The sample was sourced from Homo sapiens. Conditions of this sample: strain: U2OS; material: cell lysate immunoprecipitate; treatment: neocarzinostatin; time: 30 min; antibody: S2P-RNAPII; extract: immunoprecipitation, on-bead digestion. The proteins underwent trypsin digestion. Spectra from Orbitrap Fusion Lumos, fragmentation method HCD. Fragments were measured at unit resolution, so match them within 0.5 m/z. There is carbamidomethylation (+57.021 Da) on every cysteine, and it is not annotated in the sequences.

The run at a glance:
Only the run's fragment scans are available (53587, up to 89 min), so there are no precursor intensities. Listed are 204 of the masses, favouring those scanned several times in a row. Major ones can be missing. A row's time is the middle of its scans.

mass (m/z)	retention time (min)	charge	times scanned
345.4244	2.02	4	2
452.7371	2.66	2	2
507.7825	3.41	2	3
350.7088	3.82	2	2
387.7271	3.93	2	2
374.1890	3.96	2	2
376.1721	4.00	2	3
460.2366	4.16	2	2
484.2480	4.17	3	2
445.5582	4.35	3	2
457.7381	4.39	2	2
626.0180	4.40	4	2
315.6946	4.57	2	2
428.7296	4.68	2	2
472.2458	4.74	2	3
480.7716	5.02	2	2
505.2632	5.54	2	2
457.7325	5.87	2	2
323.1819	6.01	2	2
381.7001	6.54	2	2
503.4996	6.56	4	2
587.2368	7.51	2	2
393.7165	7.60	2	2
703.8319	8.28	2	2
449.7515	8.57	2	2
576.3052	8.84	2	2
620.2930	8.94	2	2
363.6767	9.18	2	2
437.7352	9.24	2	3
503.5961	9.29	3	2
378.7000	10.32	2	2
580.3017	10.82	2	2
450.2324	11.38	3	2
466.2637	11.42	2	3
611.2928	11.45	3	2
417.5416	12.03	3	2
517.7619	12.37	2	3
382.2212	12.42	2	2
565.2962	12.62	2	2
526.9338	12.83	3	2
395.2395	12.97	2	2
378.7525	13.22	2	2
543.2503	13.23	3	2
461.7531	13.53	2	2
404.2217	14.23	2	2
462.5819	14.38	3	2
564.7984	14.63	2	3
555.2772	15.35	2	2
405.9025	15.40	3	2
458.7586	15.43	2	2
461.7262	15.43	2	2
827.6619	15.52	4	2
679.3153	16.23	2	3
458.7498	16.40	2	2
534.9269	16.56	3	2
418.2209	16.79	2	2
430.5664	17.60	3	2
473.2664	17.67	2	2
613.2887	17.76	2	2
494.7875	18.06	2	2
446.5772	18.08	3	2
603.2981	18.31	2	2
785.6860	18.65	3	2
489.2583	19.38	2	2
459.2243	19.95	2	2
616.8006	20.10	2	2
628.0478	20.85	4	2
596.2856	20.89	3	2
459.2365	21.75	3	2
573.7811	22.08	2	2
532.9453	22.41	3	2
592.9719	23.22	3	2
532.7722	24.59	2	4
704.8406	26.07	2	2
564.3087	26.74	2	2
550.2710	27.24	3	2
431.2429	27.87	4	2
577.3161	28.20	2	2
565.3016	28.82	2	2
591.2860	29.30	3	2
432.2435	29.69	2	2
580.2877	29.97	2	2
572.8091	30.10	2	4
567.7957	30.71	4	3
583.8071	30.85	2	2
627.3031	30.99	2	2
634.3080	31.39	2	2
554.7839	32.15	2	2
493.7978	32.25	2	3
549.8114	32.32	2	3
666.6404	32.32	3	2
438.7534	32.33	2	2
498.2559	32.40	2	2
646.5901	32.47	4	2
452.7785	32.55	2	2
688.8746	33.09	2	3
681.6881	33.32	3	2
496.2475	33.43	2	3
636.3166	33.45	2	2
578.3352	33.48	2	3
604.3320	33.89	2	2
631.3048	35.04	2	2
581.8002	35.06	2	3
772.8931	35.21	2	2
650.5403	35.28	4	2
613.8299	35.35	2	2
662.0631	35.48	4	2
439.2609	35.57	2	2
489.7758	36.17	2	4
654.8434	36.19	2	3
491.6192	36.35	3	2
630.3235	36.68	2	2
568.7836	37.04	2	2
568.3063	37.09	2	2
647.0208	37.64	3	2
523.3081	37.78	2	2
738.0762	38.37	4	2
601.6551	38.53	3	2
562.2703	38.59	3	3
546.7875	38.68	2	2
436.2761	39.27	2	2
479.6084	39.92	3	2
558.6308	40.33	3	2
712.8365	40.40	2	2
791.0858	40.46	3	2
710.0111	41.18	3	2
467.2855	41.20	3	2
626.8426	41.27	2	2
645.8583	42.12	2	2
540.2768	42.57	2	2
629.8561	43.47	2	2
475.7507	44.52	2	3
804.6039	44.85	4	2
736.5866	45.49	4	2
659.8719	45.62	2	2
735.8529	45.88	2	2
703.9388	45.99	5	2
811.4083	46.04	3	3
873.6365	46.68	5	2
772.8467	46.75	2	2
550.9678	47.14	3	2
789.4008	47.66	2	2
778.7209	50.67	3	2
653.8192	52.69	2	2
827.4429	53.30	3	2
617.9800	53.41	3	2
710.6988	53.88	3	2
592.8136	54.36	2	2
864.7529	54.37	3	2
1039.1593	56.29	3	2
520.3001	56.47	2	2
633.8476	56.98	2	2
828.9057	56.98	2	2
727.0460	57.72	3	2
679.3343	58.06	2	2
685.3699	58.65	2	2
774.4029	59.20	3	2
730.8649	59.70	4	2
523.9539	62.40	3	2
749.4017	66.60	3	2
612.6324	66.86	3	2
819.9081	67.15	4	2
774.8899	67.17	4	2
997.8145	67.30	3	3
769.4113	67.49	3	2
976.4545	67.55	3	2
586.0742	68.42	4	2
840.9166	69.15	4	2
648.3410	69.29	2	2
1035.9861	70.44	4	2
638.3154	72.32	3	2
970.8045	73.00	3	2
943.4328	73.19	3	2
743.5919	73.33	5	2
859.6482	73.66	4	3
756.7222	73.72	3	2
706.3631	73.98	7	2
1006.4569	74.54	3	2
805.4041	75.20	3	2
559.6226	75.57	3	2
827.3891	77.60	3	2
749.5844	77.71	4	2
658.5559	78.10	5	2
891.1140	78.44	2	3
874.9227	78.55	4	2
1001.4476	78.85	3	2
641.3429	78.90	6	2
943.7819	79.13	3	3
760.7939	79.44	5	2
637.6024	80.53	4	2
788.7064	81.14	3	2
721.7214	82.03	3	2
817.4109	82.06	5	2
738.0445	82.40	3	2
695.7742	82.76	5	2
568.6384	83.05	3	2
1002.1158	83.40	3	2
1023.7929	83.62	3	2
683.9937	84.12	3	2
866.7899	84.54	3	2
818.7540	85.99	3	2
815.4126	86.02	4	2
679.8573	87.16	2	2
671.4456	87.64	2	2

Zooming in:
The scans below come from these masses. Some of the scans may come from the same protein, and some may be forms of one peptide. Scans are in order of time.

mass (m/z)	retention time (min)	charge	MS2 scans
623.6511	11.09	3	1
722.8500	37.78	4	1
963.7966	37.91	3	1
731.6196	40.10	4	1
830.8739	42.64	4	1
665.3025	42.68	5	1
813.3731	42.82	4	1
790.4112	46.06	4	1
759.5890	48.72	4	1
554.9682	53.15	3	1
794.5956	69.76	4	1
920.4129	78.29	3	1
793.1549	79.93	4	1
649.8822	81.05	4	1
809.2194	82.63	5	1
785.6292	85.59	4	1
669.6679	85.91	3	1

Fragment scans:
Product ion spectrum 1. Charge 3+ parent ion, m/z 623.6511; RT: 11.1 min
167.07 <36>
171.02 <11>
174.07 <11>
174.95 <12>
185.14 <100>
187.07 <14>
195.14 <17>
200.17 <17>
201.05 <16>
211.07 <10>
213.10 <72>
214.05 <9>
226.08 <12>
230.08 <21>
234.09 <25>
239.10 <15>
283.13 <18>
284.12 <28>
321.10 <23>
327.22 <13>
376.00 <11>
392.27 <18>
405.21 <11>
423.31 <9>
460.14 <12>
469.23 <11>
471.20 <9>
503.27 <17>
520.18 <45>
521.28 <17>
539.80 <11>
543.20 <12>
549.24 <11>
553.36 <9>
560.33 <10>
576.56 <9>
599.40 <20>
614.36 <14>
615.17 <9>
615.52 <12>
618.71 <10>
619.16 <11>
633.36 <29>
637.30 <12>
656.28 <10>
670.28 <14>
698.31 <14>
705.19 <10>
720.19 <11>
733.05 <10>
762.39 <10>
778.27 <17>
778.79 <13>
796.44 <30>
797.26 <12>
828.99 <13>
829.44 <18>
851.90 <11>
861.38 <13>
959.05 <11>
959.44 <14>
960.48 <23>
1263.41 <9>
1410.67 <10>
Interpreted peaks: 185.14: a2, 195.14: b2-H2O, 213.10: b2, 234.09: y2, 321.10: y3, 392.27: y4, 520.18: y5, 521.28: y5 M+1, 549.24: y9++, 599.40: y10++, 618.71: b10++, 633.36: y6, 778.79: y13++, 796.44: y7, 797.26: y7 M+1, 828.99: y14++, 959.44: y8
Ranked matches:
1. VITKDDTHYYIQASSK [99%]
From: Pleckstrin-2 (PLEK2, Q9NYT0)

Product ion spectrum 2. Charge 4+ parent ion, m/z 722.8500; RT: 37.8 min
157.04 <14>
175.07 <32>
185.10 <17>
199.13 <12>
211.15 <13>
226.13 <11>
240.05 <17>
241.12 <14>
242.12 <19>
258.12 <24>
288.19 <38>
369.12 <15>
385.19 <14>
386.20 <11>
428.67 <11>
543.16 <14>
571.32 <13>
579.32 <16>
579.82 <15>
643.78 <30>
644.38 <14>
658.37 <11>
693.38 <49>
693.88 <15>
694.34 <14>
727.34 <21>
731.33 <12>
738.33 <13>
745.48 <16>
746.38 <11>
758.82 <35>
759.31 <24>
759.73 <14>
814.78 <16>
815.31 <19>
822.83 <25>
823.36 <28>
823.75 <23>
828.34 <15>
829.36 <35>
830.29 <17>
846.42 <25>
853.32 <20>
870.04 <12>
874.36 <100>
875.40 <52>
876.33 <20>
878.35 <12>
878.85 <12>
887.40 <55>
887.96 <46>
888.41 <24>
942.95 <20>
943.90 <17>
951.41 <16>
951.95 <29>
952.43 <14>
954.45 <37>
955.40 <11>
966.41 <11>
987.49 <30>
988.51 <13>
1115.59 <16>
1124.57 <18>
Interpreted peaks: 157.04: y1-H2O, 175.07: y1, 242.12: a2, 288.19: y2, 385.19: b3, 571.32: b5, 579.32: y9++, 643.78: y10++, 658.37: b6, 693.38: y11++, 727.34: b7-H2O, 745.48: b7, 758.82: y12++, 823.36: y13++, 874.36: b8, 875.40: b8 M+1, 887.40: y14++, 951.95: y15++, 987.49: b9, 988.51: b9 M+1, 1115.59: b10
Ranked matches:
1. RLDGESSELQEQMVEQQQRAEELR [99%]
From: Myosin-14 (MYH14, Q7Z406)

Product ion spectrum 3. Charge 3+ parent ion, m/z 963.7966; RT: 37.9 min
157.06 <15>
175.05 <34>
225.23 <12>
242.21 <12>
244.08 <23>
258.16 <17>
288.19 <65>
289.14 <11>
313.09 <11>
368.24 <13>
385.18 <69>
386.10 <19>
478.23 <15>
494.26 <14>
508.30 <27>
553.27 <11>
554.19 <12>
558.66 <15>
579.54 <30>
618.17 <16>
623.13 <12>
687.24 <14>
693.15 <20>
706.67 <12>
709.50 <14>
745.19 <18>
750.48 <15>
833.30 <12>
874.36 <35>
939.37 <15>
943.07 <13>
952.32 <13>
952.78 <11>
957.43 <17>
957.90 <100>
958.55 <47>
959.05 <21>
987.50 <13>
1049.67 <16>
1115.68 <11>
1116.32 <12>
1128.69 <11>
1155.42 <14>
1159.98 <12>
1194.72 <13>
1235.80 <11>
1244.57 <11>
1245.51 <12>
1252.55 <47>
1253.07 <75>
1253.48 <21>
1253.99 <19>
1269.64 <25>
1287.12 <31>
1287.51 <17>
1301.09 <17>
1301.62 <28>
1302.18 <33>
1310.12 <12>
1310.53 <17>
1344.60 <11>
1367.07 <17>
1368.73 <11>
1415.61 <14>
Interpreted peaks: 157.06: y1-H2O, 175.05: y1, 242.21: a2, 288.19: y2, 368.24: b3-NH3, 385.18: b3, 386.10: b3 M+1, 494.26: b9++, 553.27: b5-H2O, 554.19: b5-NH3, 579.54: y9++, 687.24: b12++, 745.19: b7, 874.36: b8, 957.43: precursor-H2O+++, 987.50: b9, 1049.67: b18-H2O++, 1116.32: y18++, 1159.98: y19++, 1244.57: b11, 1253.07: y21++, 1301.09: b22++ or y22-H2O++, 1310.53: y22++, 1367.07: y23++
Ranked matches:
1. RLDGESSELQEQMVEQQQRAEELR with an M+1 precursor [60%]
2. RLDGESSELQ[Deamidated]EQMVEQQQRAEELR [20%]
3. RLDGESSELQEQ[Deamidated]MVEQQQRAEELR [15%]
Deamidation and a 13C precursor both add about 1 Da.
From: Myosin-14 (MYH14, Q7Z406)

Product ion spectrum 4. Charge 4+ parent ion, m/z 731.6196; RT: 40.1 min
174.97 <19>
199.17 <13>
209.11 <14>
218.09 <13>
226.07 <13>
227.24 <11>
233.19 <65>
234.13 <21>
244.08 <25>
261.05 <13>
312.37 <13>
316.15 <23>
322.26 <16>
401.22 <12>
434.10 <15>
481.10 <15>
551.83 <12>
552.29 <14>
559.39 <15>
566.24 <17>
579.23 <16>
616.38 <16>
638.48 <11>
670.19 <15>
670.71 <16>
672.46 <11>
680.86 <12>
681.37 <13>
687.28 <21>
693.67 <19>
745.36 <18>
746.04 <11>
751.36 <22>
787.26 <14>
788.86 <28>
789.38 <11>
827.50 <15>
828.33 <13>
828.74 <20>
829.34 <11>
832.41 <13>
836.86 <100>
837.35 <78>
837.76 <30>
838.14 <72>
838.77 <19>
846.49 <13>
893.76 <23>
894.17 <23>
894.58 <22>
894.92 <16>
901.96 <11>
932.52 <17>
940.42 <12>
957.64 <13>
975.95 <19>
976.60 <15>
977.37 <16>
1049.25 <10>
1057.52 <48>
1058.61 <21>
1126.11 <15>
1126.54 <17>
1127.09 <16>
Interpreted peaks: 174.97: y1, 226.07: b2-H2O, 244.08: b2, 559.39: b5, 579.23: y5, 672.46: b6, 680.86: y12++, 788.86: y14++ or y20+++, 832.41: y8, 836.86: y15++, 846.49: b14++, 975.95: y17++, 1057.52: y18++, 1126.54: y19++
Ranked matches:
1. KDPAFLHYYDPSKEENRPVGGFSLR with an M+1 precursor [99%]
From: Pleckstrin-2 (PLEK2, Q9NYT0)

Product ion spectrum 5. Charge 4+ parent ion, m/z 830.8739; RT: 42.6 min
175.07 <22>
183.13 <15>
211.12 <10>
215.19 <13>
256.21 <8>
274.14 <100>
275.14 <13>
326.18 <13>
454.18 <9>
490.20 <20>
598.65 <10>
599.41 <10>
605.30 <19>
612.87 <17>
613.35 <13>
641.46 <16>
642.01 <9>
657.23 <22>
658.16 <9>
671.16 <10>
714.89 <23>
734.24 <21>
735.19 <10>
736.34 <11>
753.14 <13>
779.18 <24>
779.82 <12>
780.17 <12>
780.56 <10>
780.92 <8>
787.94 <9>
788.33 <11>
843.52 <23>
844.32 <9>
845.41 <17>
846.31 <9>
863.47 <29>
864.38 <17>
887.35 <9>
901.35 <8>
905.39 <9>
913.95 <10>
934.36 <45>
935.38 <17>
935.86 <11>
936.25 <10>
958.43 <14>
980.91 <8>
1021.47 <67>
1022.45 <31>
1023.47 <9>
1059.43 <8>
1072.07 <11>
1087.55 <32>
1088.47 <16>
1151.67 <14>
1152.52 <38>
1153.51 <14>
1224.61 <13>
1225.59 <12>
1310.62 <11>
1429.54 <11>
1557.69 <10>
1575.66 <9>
Interpreted peaks: 175.07: y1, 256.21: y2-H2O, 274.14: y2, 490.20: y4, 605.30: y5, 612.87: b11++, 641.46: b12++, 657.23: b6, 658.16: b6 M+1, 671.16: b18+++, 714.89: b13++, 734.24: y6, 735.19: y6 M+1, 779.82: b14++, 788.33: b7, 843.52: b15++, 934.36: y8, 935.38: y8 M+1, 958.43: b9, 1021.47: y9, 1022.45: y9 M+1, 1059.43: a10, 1087.55: b10, 1088.47: b10 M+1, 1152.52: y10, 1153.51: y10 M+1, 1224.61: b11, 1225.59: b11 M+1, 1310.62: y12, 1557.69: b14
Ranked matches:
1. ERAGQDMGLEHGFEKPLDSAMSAEEDTDVR [99%]
From: M-phase phosphoprotein 8 (MPHOSPH8, Q99549)

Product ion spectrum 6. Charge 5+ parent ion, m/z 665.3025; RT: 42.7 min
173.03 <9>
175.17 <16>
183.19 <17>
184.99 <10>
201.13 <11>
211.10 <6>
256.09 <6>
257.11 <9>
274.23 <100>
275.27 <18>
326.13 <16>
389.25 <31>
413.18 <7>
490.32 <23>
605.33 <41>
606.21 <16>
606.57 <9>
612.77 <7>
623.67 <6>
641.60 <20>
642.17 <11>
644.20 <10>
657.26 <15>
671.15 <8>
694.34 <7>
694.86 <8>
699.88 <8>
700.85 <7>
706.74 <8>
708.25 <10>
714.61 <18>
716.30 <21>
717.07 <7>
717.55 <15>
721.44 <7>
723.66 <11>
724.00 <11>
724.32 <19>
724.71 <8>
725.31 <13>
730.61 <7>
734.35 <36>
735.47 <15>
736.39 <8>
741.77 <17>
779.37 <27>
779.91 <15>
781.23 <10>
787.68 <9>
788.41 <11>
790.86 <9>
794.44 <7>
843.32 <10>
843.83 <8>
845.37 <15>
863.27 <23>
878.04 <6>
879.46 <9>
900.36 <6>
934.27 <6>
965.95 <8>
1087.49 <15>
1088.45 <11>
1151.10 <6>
Interpreted peaks: 175.17: y1, 274.23: y2, 389.25: y3, 490.32: y4, 605.33: y5, 606.21: y5 M+1, 641.60: b12++, 657.26: b6, 716.30: y6-H2O, 724.00: b20+++, 734.35: y6, 735.47: y6 M+1, 779.37: b14++, 788.41: b7, 843.32: b15++, 845.37: b8 or y7-H2O, 863.27: y7 or b24+++, 1087.49: b10, 1088.45: b10 M+1
Ranked matches:
1. ERAGQDMGLEHGFEKPLDSAMSAEEDTDVR with an M+2 precursor [99%]
From: M-phase phosphoprotein 8 (MPHOSPH8, Q99549)

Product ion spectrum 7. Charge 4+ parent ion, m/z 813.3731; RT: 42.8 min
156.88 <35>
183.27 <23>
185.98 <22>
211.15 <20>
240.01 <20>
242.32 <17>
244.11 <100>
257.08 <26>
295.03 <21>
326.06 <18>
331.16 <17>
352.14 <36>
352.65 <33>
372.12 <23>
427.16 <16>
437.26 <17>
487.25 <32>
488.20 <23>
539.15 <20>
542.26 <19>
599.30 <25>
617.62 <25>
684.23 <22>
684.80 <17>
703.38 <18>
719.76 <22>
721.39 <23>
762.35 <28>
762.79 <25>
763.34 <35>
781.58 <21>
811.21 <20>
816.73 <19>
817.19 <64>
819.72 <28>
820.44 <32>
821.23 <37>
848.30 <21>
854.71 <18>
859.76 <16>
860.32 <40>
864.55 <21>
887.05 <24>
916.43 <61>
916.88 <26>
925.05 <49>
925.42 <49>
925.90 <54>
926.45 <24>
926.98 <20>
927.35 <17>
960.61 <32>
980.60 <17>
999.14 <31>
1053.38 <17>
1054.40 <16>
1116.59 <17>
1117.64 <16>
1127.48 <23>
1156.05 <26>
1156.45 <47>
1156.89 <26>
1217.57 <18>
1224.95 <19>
Interpreted peaks: 240.01: b3-NH3, 244.11: y4++, 257.08: b3, 352.14: y6++, 372.12: b4, 487.25: y4, 542.26: b6-H2O, 703.38: y6, 816.73: y22+++, 819.72: y15++, 916.43: y25+++, 925.42: y17++, 999.14: b19-H2O++, 1053.38: y19++, 1127.48: y20++, 1217.57: y11-NH3
Ranked matches:
1. AGQDMGLEHGFEKPLDSAMSAEEDTDVRGR with an M+2 precursor [99%]
From: M-phase phosphoprotein 8 (MPHOSPH8, Q99549)

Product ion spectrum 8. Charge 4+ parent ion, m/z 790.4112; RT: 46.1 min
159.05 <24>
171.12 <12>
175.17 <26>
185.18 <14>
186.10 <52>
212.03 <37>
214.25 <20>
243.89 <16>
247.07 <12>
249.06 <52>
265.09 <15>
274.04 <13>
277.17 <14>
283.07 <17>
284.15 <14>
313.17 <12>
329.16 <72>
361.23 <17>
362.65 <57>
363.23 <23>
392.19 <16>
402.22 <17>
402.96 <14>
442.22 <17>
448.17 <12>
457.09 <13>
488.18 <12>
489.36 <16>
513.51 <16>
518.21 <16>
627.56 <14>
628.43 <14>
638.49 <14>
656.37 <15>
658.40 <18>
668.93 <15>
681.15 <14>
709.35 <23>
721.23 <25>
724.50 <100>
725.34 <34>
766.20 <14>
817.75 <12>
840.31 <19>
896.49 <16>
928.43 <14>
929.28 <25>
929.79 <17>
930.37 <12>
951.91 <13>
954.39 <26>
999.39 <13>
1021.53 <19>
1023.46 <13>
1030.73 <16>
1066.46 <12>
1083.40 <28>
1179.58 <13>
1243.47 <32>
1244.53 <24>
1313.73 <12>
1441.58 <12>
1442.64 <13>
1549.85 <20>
Interpreted peaks: 175.17: y1, 249.06: a2, 277.17: b2, 329.16: y3, 362.65: y7++, 442.22: y4, 513.51: y5, 627.56: y6, 724.50: y7, 725.34: y7 M+1, 840.31: b15++, 1023.46: b10, 1441.58: y27++, 1442.64: b13
Ranked matches:
1. LYTGPGLAIHCMQVHKETIDAVPNAIPGR [90%]
From: BUB3-interacting and GLEBS motif-containing protein ZNF207 (ZNF207, O43670)

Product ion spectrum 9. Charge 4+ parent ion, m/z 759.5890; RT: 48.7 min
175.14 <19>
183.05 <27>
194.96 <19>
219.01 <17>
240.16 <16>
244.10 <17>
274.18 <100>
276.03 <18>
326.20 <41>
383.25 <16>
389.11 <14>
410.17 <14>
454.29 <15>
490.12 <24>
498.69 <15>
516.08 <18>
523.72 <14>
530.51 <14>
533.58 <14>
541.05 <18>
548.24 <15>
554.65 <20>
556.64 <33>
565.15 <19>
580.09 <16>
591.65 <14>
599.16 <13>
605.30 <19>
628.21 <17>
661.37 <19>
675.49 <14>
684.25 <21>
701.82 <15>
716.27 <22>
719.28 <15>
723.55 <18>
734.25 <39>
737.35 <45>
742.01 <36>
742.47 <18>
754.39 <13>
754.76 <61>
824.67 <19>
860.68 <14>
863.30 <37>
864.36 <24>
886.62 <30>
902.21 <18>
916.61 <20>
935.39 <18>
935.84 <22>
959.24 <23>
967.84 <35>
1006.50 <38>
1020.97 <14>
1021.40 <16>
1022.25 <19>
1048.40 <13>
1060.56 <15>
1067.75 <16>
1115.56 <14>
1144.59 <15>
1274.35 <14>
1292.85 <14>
Against scan 5, the neutral mass is about 285.14 Da lighter. Shared peaks include scan 5's y1, y2, y4, y5, y6 and y9. Shifted by that mass, divided by the ion's charge: that scan's b12++ to 498.69 (b10++ here).
Interpreted peaks: 175.14: y1, 274.18: y2, 389.11: y3, 490.12: y4, 498.69: b10++, 605.30: y5, 716.27: y6-H2O, 734.25: y6, 863.30: y7, 864.36: y7 M+1, 1021.40: y9
Ranked matches:
1. AGQDMGLEHGFEKPLDSAMSAEEDTDVR [90%]
From: M-phase phosphoprotein 8 (MPHOSPH8, Q99549)

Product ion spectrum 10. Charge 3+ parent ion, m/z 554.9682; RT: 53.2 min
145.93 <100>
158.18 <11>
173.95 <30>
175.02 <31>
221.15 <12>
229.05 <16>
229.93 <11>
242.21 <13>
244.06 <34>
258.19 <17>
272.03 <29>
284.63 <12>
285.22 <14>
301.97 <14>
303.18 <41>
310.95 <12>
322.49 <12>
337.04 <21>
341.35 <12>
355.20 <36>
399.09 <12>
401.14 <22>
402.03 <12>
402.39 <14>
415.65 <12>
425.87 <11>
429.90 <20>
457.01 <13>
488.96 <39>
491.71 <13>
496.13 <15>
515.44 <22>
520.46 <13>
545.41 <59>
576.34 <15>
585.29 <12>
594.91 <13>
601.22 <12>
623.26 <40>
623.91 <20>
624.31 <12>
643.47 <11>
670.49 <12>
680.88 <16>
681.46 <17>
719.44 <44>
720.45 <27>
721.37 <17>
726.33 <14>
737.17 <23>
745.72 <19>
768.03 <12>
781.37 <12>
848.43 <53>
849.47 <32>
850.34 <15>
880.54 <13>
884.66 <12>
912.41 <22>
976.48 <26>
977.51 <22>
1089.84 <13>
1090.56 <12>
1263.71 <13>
Interpreted peaks: 145.93: a1, 173.95: b1, 175.02: y1, 258.19: y4++, 285.22: y2-H2O or b2-H2O, 303.18: y2, 457.01: b4-H2O, 488.96: y8++, 515.44: y4, 545.41: y9++, 594.91: y10++, 623.26: y11++, 680.88: y12++ or b12++, 719.44: y6, 745.72: y13++, 848.43: y7, 849.47: y7 M+1, 976.48: y8
Ranked matches:
1. [Acetyl]-MEDGVLKEGFLVKR [99%]
From: Pleckstrin-2 (PLEK2, Q9NYT0)

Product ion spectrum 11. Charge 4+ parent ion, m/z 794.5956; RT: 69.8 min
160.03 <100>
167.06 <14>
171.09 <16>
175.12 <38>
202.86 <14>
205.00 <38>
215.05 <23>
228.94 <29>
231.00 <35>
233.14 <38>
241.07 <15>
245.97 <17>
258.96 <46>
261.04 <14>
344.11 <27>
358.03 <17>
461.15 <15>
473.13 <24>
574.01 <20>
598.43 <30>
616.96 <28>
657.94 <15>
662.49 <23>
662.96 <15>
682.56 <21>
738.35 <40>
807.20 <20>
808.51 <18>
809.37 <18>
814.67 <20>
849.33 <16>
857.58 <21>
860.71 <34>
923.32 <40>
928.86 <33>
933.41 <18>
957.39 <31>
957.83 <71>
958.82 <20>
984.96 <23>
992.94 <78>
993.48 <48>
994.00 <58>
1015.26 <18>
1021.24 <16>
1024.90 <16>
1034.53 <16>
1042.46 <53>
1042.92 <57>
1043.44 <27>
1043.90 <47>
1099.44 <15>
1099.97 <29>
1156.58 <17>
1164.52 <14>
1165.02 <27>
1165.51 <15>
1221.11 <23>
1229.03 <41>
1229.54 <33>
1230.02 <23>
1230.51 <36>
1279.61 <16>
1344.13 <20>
Interpreted peaks: 175.12: y1, 205.00: a2, 215.05: b2-H2O, 233.14: b2, 258.96: y4++, 344.11: b3-H2O, 473.13: b4-H2O, 598.43: y9++, 662.49: y17+++, 808.51: y6, 860.71: y14++, 928.86: y15++, 957.83: y16++, 992.94: y17++, 1042.92: y18++, 1099.44: y19++, 1165.02: y20++, 1229.03: y21++
Ranked matches:
1. MTEEEVEMLVAGHEDSNGCINYEELVR plus a sodium ion in place of a proton (+21.982 Da), site not determined [90%]
From: a variant or close relative of Myosin light polypeptide 6 (MYL6, P60660)

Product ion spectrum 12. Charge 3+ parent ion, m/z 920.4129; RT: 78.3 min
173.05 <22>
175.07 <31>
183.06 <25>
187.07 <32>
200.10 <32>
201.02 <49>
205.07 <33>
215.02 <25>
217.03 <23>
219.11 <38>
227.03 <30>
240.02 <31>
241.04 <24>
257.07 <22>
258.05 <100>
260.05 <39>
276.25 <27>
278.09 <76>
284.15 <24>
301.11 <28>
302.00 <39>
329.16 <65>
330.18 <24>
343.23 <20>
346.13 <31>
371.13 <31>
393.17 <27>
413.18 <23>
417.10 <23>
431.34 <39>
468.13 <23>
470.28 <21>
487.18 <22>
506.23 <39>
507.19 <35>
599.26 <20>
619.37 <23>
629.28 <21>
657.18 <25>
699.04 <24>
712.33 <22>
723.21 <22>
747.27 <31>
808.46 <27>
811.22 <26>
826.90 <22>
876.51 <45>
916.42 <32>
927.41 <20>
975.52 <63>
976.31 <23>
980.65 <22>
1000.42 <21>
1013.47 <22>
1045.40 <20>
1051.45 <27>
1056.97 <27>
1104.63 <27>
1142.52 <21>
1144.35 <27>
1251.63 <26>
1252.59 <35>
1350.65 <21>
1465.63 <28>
Interpreted peaks: 240.02: b3-H2O, 258.05: b3, 260.05: y2-H2O, 278.09: y2, 301.11: a4, 329.16: b4, 393.17: y3, 506.23: y4, 619.37: y5, 747.27: y6, 811.22: y21+++, 826.90: y14++, 876.51: y7, 975.52: y8, 1056.97: y18++, 1104.63: y9, 1142.52: y20++, 1251.63: y10, 1350.65: y11, 1465.63: y12
Ranked matches:
1. GAEAFGDSEEDGEDVFEVEKILDMK [99%]
From: M-phase phosphoprotein 8 (MPHOSPH8, Q99549)

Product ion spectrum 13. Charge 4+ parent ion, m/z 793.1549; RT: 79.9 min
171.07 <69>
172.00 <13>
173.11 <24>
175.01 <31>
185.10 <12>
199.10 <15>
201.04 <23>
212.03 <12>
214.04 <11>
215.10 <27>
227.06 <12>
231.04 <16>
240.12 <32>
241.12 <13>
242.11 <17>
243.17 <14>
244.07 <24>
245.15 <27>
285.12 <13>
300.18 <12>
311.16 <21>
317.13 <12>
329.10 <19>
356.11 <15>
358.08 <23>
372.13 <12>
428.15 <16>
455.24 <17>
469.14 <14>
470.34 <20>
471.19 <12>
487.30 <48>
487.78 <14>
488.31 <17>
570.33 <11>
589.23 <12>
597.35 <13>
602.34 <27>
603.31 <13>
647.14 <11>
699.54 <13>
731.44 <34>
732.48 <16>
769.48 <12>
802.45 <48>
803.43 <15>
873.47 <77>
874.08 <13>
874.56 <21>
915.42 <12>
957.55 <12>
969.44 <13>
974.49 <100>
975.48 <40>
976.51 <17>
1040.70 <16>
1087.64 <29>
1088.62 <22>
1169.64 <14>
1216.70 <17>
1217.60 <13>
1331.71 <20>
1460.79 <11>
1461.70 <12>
Interpreted peaks: 171.07: b2, 175.01: y1, 300.18: b3, 428.15: b4, 470.34: y4-NH3, 487.30: y4, 487.78: y9++, 570.33: b6 or b11++, 602.34: y5, 603.31: y5 M+1, 731.44: y6, 732.48: y6 M+1, 802.45: y7, 803.43: y7 M+1, 873.47: y8, 957.55: y26+++ or y9-NH3, 974.49: y9, 975.48: y9 M+1, 1087.64: y10, 1088.62: y10 M+1, 1216.70: y11, 1217.60: y11 M+1, 1331.71: y12, 1460.79: y13, 1461.70: y13 M+1
Ranked matches:
1. VAEQAANDLRAQVTELEDELTAAEDAKLR [99%]
From: Myosin-14 (MYH14, Q7Z406)

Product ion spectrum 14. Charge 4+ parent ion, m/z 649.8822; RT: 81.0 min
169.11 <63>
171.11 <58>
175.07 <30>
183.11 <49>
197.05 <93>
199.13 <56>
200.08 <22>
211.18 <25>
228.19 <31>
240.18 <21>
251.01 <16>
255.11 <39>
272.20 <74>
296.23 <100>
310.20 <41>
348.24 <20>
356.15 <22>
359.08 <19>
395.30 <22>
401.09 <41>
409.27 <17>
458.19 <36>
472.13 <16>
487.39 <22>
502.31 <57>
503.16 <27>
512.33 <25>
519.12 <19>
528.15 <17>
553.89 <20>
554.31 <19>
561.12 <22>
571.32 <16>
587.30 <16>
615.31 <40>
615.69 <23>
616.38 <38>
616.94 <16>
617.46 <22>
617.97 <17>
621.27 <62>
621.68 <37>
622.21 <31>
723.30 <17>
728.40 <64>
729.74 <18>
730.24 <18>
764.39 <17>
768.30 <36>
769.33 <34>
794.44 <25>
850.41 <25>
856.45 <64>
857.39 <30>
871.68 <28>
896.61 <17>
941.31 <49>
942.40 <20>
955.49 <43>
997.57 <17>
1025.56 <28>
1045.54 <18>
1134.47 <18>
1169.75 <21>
Interpreted peaks: 175.07: y1, 183.11: a2, 211.18: b2, 272.20: y2, 310.20: b3, 401.09: y3, 409.27: b4, 502.31: y4, 587.30: b6-H2O, 615.31: y5, 728.40: y6, 730.24: y19+++, 856.45: y7, 857.39: y7 M+1, 871.68: y15++, 955.49: y8, 1045.54: y18++, 1169.75: y10
Ranked matches:
1. LPVVVPLHSLDEKTLVQILTEPR [99%]
From: ATP-dependent clpX-like chaperone, mitochondrial (CLPX, O76031)

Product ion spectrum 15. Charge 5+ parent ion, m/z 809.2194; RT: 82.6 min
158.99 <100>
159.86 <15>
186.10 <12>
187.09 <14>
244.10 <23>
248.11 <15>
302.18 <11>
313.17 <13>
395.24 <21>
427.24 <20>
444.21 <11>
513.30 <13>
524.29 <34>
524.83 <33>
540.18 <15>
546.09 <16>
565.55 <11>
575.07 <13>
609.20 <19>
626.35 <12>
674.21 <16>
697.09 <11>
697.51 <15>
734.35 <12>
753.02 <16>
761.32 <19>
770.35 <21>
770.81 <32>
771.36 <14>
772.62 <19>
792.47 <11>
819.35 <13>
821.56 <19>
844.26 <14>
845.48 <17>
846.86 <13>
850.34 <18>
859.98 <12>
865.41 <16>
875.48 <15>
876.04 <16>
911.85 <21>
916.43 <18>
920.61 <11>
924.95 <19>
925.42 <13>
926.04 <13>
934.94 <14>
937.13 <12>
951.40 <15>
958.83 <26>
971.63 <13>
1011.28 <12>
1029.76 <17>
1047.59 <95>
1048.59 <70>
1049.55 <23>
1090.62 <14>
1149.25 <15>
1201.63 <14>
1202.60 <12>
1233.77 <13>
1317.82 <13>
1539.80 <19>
Interpreted peaks: 158.99: Imm-W, 248.11: y2, 395.24: y3, 524.29: y9++, 575.07: b11++, 734.35: y6, 770.81: b14++, 845.48: y7-H2O, 865.41: a8, 875.48: b8-H2O, 924.95: b17++, 937.13: b26+++, 1047.59: y9, 1048.59: y9 M+1, 1233.77: y10, 1539.80: b14
Ranked matches:
1. ESQEGPKHPTGPFFPVLSKDESTALQWPSELLIFTK with an M+1 precursor [90%]
From: G patch domain-containing protein 8 (GPATCH8, Q9UKJ3)

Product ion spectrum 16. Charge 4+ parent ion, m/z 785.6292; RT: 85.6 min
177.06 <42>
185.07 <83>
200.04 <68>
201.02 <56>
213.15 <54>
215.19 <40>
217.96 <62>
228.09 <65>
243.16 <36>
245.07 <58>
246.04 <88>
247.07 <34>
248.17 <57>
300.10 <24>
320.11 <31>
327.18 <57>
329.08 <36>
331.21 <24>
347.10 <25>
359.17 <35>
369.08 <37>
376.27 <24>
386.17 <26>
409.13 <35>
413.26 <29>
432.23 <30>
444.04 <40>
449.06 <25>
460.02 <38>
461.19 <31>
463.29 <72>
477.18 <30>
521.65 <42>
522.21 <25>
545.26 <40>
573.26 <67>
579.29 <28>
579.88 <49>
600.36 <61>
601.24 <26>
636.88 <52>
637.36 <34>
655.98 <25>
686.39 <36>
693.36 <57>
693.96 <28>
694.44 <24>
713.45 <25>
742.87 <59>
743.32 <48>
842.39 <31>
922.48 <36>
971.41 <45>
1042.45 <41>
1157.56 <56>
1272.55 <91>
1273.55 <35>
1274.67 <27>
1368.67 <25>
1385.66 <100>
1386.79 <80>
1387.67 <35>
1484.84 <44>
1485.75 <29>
Interpreted peaks: 215.19: a2, 243.16: b2, 248.17: y2, 300.10: b3, 376.27: y3, 432.23: a4, 460.02: b4, 463.29: y4, 522.21: y9++, 573.26: b5, 579.29: y10++, 600.36: y5, 601.24: y5 M+1, 636.88: y11++, 686.39: b6, 693.36: y12++, 713.45: y6, 742.87: y13++, 743.32: b7, 842.39: y7, 971.41: y8, 1042.45: y9, 1157.56: y10, 1272.55: y11, 1273.55: y11 M+1, 1368.67: y12-NH3, 1385.66: y12, 1386.79: y12 M+1, 1484.84: y13, 1485.75: y13 M+1
Ranked matches:
1. IEGCIIGFDEYMNLVLDDAEEIHSKTK [99%]
From: Small nuclear ribonucleoprotein E (SNRPE, P62304)

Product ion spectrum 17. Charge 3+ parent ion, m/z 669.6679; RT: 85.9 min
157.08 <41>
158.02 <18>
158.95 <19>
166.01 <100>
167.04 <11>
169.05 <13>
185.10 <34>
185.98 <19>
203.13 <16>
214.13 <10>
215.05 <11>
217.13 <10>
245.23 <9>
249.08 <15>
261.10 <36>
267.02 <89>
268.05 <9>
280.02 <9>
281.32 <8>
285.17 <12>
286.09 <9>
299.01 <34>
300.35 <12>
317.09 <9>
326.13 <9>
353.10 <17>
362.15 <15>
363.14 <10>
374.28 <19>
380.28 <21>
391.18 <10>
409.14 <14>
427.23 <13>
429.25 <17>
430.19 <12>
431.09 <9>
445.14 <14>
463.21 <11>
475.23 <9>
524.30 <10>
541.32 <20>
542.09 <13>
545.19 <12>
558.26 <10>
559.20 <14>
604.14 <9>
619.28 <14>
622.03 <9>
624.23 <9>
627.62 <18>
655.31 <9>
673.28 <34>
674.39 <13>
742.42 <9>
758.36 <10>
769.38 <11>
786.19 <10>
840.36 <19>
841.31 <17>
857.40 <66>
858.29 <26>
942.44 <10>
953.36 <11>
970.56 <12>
Interpreted peaks: 157.08: a2, 166.01: y1, 185.10: b2, 214.13: b4++, 249.08: y2-H2O, 267.02: y2, 285.17: a3, 362.15: y3-H2O, 380.28: y3, 427.23: b4, 429.25: b8++, 524.30: b5-NH3, 541.32: b5, 742.42: b7, 840.36: b8-NH3, 857.40: b8, 858.29: b8 M+1, 970.56: b9
Ranked matches:
1. ALKNNSNDIVNAIMELTM[Oxidation] [99%]
From: Nascent polypeptide-associated complex subunit alpha (NACA, Q13765)

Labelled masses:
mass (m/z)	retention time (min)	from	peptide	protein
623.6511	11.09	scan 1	VITKDDTHYYIQASSK	PLEK2
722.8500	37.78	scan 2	RLDGESSELQEQMVEQQQRAEELR	MYH14
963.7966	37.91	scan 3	RLDGESSELQEQMVEQQQRAEELR with an M+1 precursor (uncertain)	MYH14
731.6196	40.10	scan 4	KDPAFLHYYDPSKEENRPVGGFSLR with an M+1 precursor	PLEK2
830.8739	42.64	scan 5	ERAGQDMGLEHGFEKPLDSAMSAEEDTDVR	MPHOSPH8
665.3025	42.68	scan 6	ERAGQDMGLEHGFEKPLDSAMSAEEDTDVR with an M+2 precursor	MPHOSPH8
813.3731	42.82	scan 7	AGQDMGLEHGFEKPLDSAMSAEEDTDVRGR with an M+2 precursor	MPHOSPH8
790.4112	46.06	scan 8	LYTGPGLAIHCMQVHKETIDAVPNAIPGR	ZNF207
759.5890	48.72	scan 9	AGQDMGLEHGFEKPLDSAMSAEEDTDVR	MPHOSPH8
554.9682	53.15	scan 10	[Acetyl]-MEDGVLKEGFLVKR	PLEK2
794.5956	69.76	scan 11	MTEEEVEMLVAGHEDSNGCINYEELVR with a sodium ion in place of a proton (+21.982 Da) (unlocalised)	a variant or close relative of MYL6
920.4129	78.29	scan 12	GAEAFGDSEEDGEDVFEVEKILDMK	MPHOSPH8
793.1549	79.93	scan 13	VAEQAANDLRAQVTELEDELTAAEDAKLR	MYH14
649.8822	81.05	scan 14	LPVVVPLHSLDEKTLVQILTEPR	CLPX
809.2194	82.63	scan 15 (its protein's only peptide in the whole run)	ESQEGPKHPTGPFFPVLSKDESTALQWPSELLIFTK with an M+1 precursor	GPATCH8 (rests on one peptide)
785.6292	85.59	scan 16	IEGCIIGFDEYMNLVLDDAEEIHSKTK	SNRPE
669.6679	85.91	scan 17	ALKNNSNDIVNAIMELTM[Oxidation]	NACA

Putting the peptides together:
- Scans 1, 4 and 10: 3 peptides of Pleckstrin-2 (PLEK2, Q9NYT0). These scans cover residues 1-14, 273-297 and 324-339 of its 353 residues.
- Scans 2, 3 and 13: 2 peptides of Myosin-14 (MYH14, Q7Z406). These scans cover residues 1076-1099 and 1553-1581 of its 1995 residues.
- Scans 5, 6, 7, 9 and 12: 4 peptides of M-phase phosphoprotein 8 (MPHOSPH8, Q99549). These scans cover residues 44-68 and 298-329 of its 860 residues.